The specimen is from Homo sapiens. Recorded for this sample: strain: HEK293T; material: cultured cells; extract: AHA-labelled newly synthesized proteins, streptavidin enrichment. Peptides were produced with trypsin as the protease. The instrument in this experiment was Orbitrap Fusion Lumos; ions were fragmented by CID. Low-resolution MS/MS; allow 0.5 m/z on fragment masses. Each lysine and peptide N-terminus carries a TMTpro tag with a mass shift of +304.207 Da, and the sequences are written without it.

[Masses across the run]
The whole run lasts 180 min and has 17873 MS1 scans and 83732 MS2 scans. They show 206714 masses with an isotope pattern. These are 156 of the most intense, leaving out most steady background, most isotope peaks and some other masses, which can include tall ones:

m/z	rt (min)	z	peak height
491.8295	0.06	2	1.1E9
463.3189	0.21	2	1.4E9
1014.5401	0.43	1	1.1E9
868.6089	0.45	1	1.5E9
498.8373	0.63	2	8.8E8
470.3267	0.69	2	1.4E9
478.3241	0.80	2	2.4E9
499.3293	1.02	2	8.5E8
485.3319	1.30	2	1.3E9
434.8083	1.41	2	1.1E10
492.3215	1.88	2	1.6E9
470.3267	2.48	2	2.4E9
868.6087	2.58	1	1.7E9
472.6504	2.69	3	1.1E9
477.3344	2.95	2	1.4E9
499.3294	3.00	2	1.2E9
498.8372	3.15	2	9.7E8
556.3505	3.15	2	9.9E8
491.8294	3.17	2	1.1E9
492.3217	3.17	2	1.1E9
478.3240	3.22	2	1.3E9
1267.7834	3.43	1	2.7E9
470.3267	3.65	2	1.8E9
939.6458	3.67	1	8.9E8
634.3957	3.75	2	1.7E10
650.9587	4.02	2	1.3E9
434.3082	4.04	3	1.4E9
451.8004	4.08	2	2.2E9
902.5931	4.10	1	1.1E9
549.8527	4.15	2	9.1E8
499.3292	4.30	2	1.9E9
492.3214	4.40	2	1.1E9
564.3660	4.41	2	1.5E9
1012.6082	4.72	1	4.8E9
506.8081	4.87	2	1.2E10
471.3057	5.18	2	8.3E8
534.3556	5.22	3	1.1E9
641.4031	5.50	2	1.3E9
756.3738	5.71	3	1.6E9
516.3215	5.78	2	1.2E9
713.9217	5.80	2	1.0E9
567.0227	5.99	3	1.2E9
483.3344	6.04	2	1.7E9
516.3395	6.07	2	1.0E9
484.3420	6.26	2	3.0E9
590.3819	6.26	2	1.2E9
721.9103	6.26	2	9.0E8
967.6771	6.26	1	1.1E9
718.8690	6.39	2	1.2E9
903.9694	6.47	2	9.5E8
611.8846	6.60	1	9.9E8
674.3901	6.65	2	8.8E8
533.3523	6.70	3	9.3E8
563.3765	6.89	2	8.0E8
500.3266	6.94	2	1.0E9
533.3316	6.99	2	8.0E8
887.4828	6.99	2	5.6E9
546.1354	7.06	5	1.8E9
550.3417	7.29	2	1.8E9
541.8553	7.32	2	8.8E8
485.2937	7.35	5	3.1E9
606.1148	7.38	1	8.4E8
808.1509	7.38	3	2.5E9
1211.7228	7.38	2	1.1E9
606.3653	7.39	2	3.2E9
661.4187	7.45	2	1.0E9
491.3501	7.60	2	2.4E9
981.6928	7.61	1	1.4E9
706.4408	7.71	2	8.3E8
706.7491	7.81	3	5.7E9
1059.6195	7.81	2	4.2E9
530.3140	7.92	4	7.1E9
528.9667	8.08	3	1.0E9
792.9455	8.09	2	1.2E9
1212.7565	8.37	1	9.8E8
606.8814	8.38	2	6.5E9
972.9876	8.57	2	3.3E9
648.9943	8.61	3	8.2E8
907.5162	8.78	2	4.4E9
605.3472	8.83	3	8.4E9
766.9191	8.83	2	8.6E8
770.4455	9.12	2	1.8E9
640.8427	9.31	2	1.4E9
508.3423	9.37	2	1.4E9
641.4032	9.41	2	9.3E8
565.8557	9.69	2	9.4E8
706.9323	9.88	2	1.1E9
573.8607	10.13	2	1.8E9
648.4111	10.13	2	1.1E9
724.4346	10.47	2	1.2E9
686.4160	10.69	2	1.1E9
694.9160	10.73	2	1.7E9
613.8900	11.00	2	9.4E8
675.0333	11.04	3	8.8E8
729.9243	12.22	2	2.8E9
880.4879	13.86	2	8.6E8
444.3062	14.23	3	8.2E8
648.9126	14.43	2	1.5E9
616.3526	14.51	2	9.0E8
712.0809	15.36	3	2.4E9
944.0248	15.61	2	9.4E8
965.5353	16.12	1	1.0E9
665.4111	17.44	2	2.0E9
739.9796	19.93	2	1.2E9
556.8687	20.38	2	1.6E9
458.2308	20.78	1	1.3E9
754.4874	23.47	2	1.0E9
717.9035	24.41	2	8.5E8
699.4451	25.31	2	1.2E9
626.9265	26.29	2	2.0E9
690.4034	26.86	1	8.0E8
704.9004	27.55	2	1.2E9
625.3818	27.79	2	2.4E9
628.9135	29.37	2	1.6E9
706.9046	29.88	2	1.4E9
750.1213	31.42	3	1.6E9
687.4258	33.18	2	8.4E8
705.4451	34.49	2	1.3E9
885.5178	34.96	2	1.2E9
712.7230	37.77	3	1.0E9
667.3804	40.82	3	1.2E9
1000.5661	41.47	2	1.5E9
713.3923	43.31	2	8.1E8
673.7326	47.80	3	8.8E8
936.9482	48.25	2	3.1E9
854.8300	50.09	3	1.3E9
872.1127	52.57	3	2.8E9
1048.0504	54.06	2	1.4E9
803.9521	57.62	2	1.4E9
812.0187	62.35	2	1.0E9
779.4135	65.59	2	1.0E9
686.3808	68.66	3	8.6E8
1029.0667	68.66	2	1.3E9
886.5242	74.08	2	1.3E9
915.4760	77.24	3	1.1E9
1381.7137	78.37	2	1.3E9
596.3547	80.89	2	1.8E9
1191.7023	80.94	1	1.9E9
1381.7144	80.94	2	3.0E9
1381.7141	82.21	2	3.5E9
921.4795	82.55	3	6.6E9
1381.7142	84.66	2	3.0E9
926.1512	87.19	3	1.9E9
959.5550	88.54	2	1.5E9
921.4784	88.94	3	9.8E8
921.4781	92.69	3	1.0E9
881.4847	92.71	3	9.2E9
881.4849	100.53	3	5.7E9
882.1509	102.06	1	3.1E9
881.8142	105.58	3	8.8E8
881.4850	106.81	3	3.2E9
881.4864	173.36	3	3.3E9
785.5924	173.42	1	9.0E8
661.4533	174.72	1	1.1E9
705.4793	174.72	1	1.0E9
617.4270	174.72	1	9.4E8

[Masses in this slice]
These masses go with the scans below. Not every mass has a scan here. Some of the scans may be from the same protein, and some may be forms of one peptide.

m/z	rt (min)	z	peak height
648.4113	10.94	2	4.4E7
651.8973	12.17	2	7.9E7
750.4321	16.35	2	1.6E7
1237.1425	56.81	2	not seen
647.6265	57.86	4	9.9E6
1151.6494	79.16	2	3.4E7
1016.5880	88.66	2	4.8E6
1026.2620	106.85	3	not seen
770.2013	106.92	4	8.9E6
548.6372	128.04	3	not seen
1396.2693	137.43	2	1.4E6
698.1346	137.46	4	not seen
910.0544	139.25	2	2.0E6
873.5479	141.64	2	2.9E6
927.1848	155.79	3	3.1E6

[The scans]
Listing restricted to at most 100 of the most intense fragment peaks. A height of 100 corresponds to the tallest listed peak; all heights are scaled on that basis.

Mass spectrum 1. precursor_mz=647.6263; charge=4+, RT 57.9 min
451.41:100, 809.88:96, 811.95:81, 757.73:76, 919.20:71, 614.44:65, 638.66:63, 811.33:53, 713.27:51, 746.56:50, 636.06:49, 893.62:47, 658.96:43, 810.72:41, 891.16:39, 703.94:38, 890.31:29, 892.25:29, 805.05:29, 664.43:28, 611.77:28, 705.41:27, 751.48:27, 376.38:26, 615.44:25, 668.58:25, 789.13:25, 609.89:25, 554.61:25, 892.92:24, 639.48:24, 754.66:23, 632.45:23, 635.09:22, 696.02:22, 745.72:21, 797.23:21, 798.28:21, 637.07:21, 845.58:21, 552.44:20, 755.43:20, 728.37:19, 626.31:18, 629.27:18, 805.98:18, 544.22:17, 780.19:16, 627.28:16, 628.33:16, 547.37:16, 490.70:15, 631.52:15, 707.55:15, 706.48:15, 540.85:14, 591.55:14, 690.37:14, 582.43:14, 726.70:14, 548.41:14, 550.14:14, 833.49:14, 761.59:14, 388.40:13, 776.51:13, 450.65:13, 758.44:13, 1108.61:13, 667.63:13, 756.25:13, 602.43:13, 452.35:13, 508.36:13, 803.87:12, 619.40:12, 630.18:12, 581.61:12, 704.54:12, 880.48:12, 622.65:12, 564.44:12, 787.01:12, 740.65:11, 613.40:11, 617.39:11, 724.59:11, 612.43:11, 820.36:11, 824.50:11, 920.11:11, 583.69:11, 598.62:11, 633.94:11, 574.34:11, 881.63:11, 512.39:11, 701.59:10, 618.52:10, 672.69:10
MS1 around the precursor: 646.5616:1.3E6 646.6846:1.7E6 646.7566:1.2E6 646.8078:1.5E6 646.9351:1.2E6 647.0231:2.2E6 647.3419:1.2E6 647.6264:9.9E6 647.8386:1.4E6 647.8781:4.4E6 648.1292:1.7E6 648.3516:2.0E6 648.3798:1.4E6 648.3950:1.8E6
Ions assigned: 451.41 (y1) | 452.35 (y1+i) | 591.55 (y7^2) | 614.44 (y2) | 615.44 (y2+i) | 658.96 (b12^3) | 703.94 (b7^2) | 713.27 (b13^3) | 740.65 (y10^2) | 751.48 (y3) | 754.66 (b8^2) | 805.05 (y11^2) | 880.48 (y4) | 919.20 (b11^2) | 1108.61 (b4)
Sequence: KELENLATSLEHYK
P(correct): 0.99
From: KIF-binding protein (KIFBP, Q96EK5)

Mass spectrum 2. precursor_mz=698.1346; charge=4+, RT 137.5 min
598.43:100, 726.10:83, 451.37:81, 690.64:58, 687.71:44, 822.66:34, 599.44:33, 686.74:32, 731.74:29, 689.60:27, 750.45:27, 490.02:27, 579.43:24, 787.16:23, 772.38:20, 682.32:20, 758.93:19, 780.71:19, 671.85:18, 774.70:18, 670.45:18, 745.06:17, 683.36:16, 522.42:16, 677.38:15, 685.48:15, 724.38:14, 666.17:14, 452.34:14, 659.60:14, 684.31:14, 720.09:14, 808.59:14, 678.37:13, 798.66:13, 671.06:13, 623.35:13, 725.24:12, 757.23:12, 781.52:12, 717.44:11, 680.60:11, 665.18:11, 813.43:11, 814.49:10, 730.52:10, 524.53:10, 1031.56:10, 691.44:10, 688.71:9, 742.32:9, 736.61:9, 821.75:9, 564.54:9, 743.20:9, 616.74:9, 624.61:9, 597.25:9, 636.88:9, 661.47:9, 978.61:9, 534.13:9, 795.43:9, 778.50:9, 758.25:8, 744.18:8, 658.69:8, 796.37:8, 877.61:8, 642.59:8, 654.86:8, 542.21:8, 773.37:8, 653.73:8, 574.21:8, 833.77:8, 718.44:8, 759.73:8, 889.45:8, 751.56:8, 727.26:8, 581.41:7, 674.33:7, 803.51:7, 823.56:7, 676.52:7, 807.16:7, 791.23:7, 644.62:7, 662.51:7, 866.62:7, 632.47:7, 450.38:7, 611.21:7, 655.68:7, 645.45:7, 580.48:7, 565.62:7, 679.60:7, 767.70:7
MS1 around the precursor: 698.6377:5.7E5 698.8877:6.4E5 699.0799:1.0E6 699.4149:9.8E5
Ions assigned: 451.37 (y1) | 452.34 (y1+i) | 598.43 (y2) | 599.44 (y2+i) | 676.52 (b3-18) | 690.64 (b10^2) | 726.10 (b11^2) | 774.70 (b12^2) | 798.66 (y12^2 or y4) | 978.61 (b6)
Sequence: LYIGNLSENAAPSDLESIFK
P(correct): 0.90
From: Insulin-like growth factor 2 mRNA-binding protein 3 (IGF2BP3, O00425)

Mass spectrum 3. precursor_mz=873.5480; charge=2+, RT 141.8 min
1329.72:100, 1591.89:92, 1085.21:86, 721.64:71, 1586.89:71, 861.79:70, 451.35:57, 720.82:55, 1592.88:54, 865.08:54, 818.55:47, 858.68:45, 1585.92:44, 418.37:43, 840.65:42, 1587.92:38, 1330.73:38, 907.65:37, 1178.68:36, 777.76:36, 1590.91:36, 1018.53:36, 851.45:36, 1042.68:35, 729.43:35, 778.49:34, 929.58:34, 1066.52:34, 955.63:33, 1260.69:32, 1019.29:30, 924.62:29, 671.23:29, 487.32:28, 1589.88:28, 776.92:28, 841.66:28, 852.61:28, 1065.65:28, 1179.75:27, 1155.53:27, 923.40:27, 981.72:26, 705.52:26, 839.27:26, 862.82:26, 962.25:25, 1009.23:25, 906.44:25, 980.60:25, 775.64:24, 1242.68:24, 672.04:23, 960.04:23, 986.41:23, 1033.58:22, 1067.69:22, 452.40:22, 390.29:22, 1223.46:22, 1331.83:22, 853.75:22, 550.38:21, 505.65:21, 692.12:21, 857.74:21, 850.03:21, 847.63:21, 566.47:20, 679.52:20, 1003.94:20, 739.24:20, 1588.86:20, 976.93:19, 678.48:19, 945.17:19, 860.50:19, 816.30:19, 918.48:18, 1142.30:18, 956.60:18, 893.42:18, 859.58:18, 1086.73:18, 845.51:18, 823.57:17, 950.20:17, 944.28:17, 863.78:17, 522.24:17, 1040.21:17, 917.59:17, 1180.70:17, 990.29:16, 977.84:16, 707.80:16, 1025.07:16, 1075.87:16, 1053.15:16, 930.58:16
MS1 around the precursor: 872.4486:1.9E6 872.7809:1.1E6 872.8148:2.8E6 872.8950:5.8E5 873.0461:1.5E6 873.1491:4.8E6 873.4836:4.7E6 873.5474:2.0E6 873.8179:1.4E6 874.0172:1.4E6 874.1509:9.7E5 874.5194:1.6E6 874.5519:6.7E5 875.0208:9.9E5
Ions assigned: -
Sequence: not identified

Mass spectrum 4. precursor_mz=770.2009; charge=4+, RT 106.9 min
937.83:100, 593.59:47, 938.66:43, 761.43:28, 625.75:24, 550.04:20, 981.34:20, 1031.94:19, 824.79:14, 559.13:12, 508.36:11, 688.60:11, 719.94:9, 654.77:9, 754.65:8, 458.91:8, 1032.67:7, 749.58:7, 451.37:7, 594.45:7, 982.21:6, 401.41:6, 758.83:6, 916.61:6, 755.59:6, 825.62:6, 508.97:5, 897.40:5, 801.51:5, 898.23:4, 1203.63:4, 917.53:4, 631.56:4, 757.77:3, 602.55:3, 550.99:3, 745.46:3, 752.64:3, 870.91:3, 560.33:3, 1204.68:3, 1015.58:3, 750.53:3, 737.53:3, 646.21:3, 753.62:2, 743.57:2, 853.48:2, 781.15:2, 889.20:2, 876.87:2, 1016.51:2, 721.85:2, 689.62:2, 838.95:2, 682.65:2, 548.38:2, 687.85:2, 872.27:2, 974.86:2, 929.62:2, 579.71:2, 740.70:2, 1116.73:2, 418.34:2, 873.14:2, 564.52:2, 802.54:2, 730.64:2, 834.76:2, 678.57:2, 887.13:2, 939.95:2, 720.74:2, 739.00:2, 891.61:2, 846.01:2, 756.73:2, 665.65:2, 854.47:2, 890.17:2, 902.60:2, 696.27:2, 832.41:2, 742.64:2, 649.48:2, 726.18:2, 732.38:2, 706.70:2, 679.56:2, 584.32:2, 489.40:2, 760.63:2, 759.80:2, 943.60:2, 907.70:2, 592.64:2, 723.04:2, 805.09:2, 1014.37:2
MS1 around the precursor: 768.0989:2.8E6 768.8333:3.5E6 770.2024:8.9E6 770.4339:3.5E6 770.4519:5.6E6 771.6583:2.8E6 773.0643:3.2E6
Ions assigned: 418.34 (b1) | 451.37 (y1) | 508.36 (b8^2) | 559.13 (b9^2) | 593.59 (y13^3) | 625.75 (y14^3) | 631.56 (b4) | 654.77 (y15^3) | 688.60 (b5 or y16^3) | 719.94 (y10^2) | 761.43 (y4-17) | 801.51 (b6) | 802.54 (b6+i) | 824.79 (y12^2) | 916.61 (b7) | 917.53 (b7+i) | 937.83 (y14^2) | 981.34 (y15^2) | 1015.58 (b8) | 1031.94 (y16^2) | 1116.73 (b9) | 1203.63 (b10) | 1204.68 (b10+i)
Sequence: IAAAGLDVTSPEPLPTN[Deamidated]HPLLTLK
P(correct): 0.80
Close rivals: IAAAGLDVTSPEPLPTNHPLLTLK picked at isotope +1 [0.10]
A deamidated peptide is hard to tell from a heavier isotope of the unmodified one.
From: Glyoxylate reductase/hydroxypyruvate reductase (GRHPR, Q9UBQ7)

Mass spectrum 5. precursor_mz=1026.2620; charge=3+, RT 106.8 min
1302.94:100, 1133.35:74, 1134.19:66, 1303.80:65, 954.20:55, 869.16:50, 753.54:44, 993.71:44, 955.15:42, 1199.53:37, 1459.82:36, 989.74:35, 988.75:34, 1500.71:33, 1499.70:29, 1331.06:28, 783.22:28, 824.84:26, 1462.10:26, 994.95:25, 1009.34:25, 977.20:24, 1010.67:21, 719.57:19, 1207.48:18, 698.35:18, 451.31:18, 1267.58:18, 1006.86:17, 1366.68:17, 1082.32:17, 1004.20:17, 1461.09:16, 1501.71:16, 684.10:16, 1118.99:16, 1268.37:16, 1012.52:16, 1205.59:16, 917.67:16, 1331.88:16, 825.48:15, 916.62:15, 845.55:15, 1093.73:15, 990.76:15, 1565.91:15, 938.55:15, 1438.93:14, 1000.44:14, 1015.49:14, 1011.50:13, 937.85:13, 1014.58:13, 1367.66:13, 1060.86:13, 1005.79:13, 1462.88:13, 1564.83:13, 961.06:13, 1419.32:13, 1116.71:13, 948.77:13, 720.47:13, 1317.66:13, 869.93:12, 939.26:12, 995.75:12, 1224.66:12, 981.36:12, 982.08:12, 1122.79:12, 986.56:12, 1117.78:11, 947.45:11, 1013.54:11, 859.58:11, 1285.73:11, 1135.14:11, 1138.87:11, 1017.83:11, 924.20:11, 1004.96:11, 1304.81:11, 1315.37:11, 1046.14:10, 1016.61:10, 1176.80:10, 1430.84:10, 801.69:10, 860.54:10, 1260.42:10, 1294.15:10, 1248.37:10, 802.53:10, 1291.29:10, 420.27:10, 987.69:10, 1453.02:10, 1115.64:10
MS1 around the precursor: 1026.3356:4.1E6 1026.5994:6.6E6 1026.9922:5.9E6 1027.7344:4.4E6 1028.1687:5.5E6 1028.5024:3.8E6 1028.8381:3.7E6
Ions assigned: 451.31 (y1) | 824.84 (y12^2) | 869.16 (b15^2) | 916.62 (b7) | 937.85 (y14^2) | 981.36 (y15^2) | 988.75 (y6) | 1015.49 (b8) | 1016.61 (b8+i) | 1093.73 (b19^2) | 1116.71 (b9) | 1138.87 (y18^2)
Sequence: IAAAGLDVTSPEPLPTNHPLLTLK
P(correct): 0.90
From: Glyoxylate reductase/hydroxypyruvate reductase (GRHPR, Q9UBQ7)

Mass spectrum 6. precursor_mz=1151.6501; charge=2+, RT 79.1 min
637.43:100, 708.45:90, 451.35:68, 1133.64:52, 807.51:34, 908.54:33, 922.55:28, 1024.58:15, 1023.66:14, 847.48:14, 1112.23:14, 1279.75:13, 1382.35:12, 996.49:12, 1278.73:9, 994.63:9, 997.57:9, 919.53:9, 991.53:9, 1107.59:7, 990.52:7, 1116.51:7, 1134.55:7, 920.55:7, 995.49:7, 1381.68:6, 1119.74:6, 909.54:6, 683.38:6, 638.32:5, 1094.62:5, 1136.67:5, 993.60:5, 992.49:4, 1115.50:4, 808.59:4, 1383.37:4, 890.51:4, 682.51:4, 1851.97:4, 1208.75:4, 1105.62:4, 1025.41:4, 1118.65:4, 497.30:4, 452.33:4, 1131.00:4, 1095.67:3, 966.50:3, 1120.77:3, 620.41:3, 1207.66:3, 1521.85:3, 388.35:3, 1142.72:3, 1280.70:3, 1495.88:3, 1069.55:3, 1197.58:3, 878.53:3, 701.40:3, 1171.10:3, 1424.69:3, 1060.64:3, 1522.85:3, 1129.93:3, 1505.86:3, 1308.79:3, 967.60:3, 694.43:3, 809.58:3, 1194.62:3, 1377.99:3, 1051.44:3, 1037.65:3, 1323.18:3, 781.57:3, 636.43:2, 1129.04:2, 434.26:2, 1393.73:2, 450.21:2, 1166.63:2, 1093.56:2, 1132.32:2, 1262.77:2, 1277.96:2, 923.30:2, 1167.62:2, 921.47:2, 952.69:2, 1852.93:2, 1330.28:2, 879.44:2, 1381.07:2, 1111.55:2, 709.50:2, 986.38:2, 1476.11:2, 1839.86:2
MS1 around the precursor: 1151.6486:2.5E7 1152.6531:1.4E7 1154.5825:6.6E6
Ions assigned: 451.35 (y1) | 452.33 (y1+i) | 694.43 (b3) | 807.51 (b4) | 808.59 (b4+i) | 1060.64 (y6) | 1105.62 (b7) | 1197.58 (y7) | 1495.88 (y10)
Sequence: ELFLLGQHYVFEAK
P(correct): 0.90
From: KIF-binding protein (KIFBP, Q96EK5)

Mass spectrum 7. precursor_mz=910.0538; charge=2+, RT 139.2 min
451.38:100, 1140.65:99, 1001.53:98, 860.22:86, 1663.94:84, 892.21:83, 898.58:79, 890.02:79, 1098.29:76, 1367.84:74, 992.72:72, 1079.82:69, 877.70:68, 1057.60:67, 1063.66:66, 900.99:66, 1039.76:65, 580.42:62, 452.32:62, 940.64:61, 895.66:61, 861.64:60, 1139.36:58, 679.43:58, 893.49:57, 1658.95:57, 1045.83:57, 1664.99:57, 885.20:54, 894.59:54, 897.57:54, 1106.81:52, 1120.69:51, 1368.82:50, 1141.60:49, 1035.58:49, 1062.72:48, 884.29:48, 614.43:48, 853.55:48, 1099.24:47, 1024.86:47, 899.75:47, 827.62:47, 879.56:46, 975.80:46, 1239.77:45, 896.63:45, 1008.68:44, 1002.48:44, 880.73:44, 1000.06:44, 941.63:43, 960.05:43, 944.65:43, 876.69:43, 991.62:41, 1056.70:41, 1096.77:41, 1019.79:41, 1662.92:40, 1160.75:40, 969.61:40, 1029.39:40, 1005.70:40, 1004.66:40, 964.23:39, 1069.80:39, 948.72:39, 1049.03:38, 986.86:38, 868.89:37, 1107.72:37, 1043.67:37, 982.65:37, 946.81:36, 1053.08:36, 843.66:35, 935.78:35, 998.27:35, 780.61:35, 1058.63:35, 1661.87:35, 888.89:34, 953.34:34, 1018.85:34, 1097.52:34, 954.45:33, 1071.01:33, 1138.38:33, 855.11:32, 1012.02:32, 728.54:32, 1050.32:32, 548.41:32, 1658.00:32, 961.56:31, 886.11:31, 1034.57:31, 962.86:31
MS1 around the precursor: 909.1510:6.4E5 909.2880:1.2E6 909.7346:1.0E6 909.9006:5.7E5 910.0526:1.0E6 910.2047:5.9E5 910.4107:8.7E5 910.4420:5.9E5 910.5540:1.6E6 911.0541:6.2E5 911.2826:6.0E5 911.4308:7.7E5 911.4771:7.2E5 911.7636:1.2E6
Ions assigned: 580.42 (b3) | 679.43 (b4) | 827.62 (y7) | 879.56 (b6) | 900.99 (precursor-18^2) | 940.64 (y8) | 941.63 (y8+i) | 992.72 (b7) | 1039.76 (y9) | 1140.65 (y10) | 1141.60 (y10+i) | 1239.77 (y11) | 1367.84 (y13) | 1368.82 (y13+i)
Sequence: FGAVTVISPLELIR
P(correct): 0.90
From: Mitochondrial glutathione transporter SLC25A40 (SLC25A40, Q8TBP6)

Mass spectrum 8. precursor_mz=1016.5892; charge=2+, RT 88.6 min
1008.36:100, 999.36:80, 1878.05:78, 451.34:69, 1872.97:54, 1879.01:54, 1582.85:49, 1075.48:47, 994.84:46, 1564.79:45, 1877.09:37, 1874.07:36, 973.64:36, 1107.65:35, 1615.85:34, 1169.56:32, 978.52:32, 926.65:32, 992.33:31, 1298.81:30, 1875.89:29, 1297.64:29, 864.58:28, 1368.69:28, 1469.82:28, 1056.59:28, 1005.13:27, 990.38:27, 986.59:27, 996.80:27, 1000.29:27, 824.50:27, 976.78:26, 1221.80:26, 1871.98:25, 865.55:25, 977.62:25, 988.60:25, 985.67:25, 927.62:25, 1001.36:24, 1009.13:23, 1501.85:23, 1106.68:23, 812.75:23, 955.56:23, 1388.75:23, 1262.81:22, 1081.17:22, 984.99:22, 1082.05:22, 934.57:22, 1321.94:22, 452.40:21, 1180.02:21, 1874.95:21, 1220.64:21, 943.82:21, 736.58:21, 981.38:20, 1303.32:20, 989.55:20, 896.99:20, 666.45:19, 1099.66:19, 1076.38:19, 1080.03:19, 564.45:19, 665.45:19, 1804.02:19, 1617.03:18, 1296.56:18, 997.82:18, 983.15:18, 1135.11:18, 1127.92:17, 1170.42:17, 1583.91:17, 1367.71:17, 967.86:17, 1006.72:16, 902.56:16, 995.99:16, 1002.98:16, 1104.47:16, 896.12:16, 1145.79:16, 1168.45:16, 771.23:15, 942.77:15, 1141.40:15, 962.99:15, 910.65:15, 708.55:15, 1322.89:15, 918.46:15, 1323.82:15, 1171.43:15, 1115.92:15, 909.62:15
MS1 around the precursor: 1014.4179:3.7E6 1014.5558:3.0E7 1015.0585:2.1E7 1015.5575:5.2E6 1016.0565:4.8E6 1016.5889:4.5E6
Ions assigned: 451.34 (y1) | 452.40 (y1+i) | 564.45 (y2) | 665.45 (y3) | 708.55 (a4) | 736.58 (b4) | 812.75 (y4) | 864.58 (b5) | 909.62 (y5-17) | 926.65 (y5) | 1106.68 (b7) | 1220.64 (b8) | 1367.71 (b9)
Sequence: LNGFQLENFTLK
P(correct): 0.90
From: Insulin-like growth factor 2 mRNA-binding protein 3 (IGF2BP3, O00425)

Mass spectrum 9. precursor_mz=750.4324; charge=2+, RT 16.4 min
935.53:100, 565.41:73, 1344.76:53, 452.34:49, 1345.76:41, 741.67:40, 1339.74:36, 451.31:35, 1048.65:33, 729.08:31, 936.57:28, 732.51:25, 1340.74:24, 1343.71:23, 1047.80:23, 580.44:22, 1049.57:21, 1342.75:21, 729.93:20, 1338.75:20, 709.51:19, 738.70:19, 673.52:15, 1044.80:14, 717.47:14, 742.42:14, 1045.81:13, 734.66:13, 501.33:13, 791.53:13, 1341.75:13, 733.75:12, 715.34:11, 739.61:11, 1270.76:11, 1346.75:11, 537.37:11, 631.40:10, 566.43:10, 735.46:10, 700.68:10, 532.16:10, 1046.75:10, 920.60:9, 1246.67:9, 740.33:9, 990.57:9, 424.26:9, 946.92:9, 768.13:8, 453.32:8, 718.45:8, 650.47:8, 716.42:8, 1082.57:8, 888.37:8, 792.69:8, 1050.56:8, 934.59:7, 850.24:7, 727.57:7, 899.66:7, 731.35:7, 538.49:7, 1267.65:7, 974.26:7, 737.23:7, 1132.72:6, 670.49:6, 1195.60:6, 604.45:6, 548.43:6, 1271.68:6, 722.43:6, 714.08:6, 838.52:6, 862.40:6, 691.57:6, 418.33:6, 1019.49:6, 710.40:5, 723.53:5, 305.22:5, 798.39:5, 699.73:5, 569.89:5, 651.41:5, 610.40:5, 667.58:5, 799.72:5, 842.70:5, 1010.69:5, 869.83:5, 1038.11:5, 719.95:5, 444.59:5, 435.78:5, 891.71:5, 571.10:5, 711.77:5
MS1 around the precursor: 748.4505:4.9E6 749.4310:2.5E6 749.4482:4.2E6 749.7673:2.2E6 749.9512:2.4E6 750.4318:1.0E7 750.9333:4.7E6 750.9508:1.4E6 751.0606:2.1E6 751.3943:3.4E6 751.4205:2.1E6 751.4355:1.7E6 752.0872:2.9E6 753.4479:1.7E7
Ions assigned: 424.26 (a1) | 451.31 (y1) | 452.34 (b1) | 453.32 (b1+i) | 537.37 (a2) | 565.41 (b2) | 566.43 (b2+i) | 580.44 (y2) | 709.51 (y3) | 710.40 (y3+i) | 741.67 (precursor-18^2) | 791.53 (b4) | 792.69 (b4+i) | 838.52 (y4) | 920.60 (b5) | 935.53 (y5) | 936.57 (y5+i) | 1048.65 (y6)
Sequence: FLPEEEK
P(correct): 0.99
From: KIF-binding protein (KIFBP, Q96EK5)

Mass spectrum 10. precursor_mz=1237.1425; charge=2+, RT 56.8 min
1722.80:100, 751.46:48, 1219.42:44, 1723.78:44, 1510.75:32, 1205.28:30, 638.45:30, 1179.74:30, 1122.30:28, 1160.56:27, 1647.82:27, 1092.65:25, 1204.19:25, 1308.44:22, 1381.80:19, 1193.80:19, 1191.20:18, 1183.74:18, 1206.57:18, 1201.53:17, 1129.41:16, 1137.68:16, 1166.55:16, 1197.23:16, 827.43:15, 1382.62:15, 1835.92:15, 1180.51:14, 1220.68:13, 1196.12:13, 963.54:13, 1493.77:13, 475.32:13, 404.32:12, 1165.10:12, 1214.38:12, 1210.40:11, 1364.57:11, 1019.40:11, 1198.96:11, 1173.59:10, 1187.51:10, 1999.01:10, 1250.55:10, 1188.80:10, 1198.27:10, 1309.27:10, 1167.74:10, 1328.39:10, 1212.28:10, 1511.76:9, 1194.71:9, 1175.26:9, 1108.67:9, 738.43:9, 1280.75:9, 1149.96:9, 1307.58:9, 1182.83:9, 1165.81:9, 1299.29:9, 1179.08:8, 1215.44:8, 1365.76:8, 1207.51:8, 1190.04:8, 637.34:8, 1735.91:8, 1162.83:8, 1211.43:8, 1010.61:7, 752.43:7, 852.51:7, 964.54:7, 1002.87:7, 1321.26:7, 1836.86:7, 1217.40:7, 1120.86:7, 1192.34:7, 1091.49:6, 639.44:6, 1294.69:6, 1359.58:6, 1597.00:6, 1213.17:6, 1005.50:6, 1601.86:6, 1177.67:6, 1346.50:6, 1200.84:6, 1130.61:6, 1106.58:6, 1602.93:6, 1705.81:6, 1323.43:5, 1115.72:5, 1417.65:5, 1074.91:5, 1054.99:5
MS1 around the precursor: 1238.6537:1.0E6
Ions assigned: 404.32 (b1) | 475.32 (b2) | 638.45 (b3) | 639.44 (b3+i) | 738.43 (y6) | 751.46 (b4) | 752.43 (b4+i) | 852.51 (y7) | 963.54 (b6 or y8-17) | 1092.65 (b7) | 1108.67 (y9) | 1179.74 (y10) | 1294.69 (b9) | 1365.76 (b10) | 1381.80 (y12) | 1382.62 (y12+i) | 1493.77 (b11) | 1510.75 (y13) | 1511.76 (y13+i) | 1705.81 (y15-17) | 1722.80 (y15) | 1723.78 (y15+i) | 1735.91 (b13) | 1835.92 (y16) | 1836.86 (y16+i) | 1999.01 (y17)
Sequence: VAYIPDEMAAQQNPLQQPR
P(correct): 0.99
From: Insulin-like growth factor 2 mRNA-binding protein 3 (IGF2BP3, O00425)

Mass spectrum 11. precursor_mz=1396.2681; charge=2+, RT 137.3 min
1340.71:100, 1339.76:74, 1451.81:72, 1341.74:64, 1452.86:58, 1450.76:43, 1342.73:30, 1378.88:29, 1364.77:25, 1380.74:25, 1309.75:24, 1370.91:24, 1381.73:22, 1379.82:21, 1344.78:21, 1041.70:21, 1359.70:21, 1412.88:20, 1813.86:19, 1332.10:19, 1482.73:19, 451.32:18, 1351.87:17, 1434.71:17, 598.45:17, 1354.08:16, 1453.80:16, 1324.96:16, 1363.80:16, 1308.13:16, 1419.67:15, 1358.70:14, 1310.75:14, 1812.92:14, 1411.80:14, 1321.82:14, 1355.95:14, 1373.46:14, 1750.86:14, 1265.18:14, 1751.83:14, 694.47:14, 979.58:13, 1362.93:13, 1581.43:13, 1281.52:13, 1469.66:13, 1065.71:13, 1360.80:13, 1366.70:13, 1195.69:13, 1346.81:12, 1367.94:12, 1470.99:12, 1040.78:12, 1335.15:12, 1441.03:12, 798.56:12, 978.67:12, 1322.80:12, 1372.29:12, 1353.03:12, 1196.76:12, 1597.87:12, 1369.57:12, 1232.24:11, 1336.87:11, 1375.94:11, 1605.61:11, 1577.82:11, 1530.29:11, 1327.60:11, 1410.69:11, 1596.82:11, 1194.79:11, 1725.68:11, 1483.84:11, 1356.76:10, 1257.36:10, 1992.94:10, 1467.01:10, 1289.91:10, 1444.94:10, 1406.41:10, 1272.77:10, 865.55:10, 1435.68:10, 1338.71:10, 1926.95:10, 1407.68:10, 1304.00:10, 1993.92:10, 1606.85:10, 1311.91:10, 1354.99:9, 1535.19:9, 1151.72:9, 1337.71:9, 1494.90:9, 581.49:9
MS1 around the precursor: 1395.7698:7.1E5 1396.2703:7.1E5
Ions assigned: 451.32 (y1) | 598.45 (y2) | 694.47 (b3) | 798.56 (y4) | 865.55 (b5) | 978.67 (b6) | 1040.78 (y6) | 1065.71 (b7) | 1194.79 (b8) | 1309.75 (b9) | 1310.75 (b9+i) | 1339.76 (y9) | 1363.80 (b10-17) | 1380.74 (b10) | 1381.73 (b10+i) | 1410.69 (y10) | 1451.81 (b11) | 1452.86 (b11+i) | 1596.82 (y12) | 1597.87 (y12+i) | 1750.86 (b14) | 1751.83 (b14+i) | 1812.92 (y14) | 1813.86 (y14+i) | 1992.94 (b16) | 1993.92 (b16+i)
Sequence: LYIGNLSEN[Deamidated]AAPSDLESIFK picked at isotope +1
P(correct): 0.90
From: Insulin-like growth factor 2 mRNA-binding protein 3 (IGF2BP3, O00425)

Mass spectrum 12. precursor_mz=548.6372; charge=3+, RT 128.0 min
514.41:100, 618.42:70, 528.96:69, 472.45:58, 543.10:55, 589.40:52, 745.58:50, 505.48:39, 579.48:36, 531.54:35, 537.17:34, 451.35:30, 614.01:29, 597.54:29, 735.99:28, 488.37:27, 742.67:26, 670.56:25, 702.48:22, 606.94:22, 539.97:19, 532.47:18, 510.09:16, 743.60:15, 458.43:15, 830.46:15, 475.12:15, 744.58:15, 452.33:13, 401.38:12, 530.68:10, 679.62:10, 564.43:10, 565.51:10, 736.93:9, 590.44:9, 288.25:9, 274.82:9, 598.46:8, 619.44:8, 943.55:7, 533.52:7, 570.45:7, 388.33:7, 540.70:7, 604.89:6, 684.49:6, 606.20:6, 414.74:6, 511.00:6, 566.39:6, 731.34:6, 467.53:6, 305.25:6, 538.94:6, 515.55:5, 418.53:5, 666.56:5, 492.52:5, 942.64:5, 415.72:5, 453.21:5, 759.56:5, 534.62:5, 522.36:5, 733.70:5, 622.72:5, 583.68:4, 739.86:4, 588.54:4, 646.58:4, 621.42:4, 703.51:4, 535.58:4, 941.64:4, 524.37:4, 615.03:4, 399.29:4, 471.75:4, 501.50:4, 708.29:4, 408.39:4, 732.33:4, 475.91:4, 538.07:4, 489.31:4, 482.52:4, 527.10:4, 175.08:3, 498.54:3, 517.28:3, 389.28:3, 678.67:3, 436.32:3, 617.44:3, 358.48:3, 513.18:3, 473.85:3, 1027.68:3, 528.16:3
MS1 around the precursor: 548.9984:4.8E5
Ions assigned: -
Sequence: unassigned

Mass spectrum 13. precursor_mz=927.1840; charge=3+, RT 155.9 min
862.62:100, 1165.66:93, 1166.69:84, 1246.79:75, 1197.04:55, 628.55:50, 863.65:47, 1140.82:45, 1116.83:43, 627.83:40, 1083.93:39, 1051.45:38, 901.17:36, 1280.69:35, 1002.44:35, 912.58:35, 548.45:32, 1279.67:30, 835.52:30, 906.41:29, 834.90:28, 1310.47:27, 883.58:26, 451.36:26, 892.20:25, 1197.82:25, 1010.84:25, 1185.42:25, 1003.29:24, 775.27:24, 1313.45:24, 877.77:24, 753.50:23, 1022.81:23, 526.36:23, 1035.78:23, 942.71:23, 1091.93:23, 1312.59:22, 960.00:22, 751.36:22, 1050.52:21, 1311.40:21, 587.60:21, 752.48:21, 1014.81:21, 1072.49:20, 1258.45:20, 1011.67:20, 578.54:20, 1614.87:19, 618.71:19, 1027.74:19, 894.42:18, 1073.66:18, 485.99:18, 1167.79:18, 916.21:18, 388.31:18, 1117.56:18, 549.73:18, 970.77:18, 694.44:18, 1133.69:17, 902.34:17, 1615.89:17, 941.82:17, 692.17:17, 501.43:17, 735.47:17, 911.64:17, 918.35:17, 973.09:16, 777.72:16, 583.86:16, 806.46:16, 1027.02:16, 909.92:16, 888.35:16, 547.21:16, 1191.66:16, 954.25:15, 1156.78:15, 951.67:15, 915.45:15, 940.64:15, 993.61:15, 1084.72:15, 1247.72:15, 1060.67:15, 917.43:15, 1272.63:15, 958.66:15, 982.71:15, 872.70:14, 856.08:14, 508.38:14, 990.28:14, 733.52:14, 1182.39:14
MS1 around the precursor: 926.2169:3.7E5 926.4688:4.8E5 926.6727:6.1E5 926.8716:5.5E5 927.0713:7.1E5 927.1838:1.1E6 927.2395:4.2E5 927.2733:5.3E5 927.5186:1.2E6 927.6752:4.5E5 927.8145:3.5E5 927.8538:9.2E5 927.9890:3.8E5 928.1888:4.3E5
Ions assigned: 388.31 (y3) | 501.43 (y4) | 694.44 (b10^2) | 733.52 (b4) | 862.62 (b5) | 863.65 (b5+i) | 940.64 (y7) | 1002.44 (b15^2) | 1083.93 (b16^2) | 1165.66 (y9) | 1166.69 (y9+i) | 1197.04 (b18^2) | 1272.63 (b9) | 1279.67 (y10) | 1614.87 (b12) | 1615.89 (b12+i)
Sequence: IAMLEPLTVDLNPQYYLLVNR
P(correct): 0.99
From: KIF-binding protein (KIFBP, Q96EK5)

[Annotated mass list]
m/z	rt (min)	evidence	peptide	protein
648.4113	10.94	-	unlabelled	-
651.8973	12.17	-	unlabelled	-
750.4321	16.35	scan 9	FLPEEEK	KIFBP
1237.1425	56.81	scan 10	VAYIPDEMAAQQNPLQQPR	IGF2BP3
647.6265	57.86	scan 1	KELENLATSLEHYK	KIFBP
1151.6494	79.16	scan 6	ELFLLGQHYVFEAK	KIFBP
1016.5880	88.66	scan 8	LNGFQLENFTLK	IGF2BP3
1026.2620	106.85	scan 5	IAAAGLDVTSPEPLPTNHPLLTLK	GRHPR
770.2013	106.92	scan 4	IAAAGLDVTSPEPLPTN[Deamidated]HPLLTLK (uncertain)	GRHPR
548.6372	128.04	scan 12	unlabelled	-
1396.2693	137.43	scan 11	LYIGNLSEN[Deamidated]AAPSDLESIFK picked at isotope +1	IGF2BP3
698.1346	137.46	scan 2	LYIGNLSENAAPSDLESIFK	IGF2BP3
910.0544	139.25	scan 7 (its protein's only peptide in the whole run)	FGAVTVISPLELIR	SLC25A40 (rests on one peptide)
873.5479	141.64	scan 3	unlabelled	-
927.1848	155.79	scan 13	IAMLEPLTVDLNPQYYLLVNR	KIFBP

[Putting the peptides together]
- Scans 1, 6, 9 and 13: 4 peptides of KIF-binding protein (KIFBP, Q96EK5). These scans cover residues 187-193, 394-407, 451-471 and 564-577 of its 621 residues.
- Scans 2, 8, 10 and 11: 3 peptides of Insulin-like growth factor 2 mRNA-binding protein 3 (IGF2BP3, O00425). These scans cover residues 4-23 and 139-169 of its 579 residues.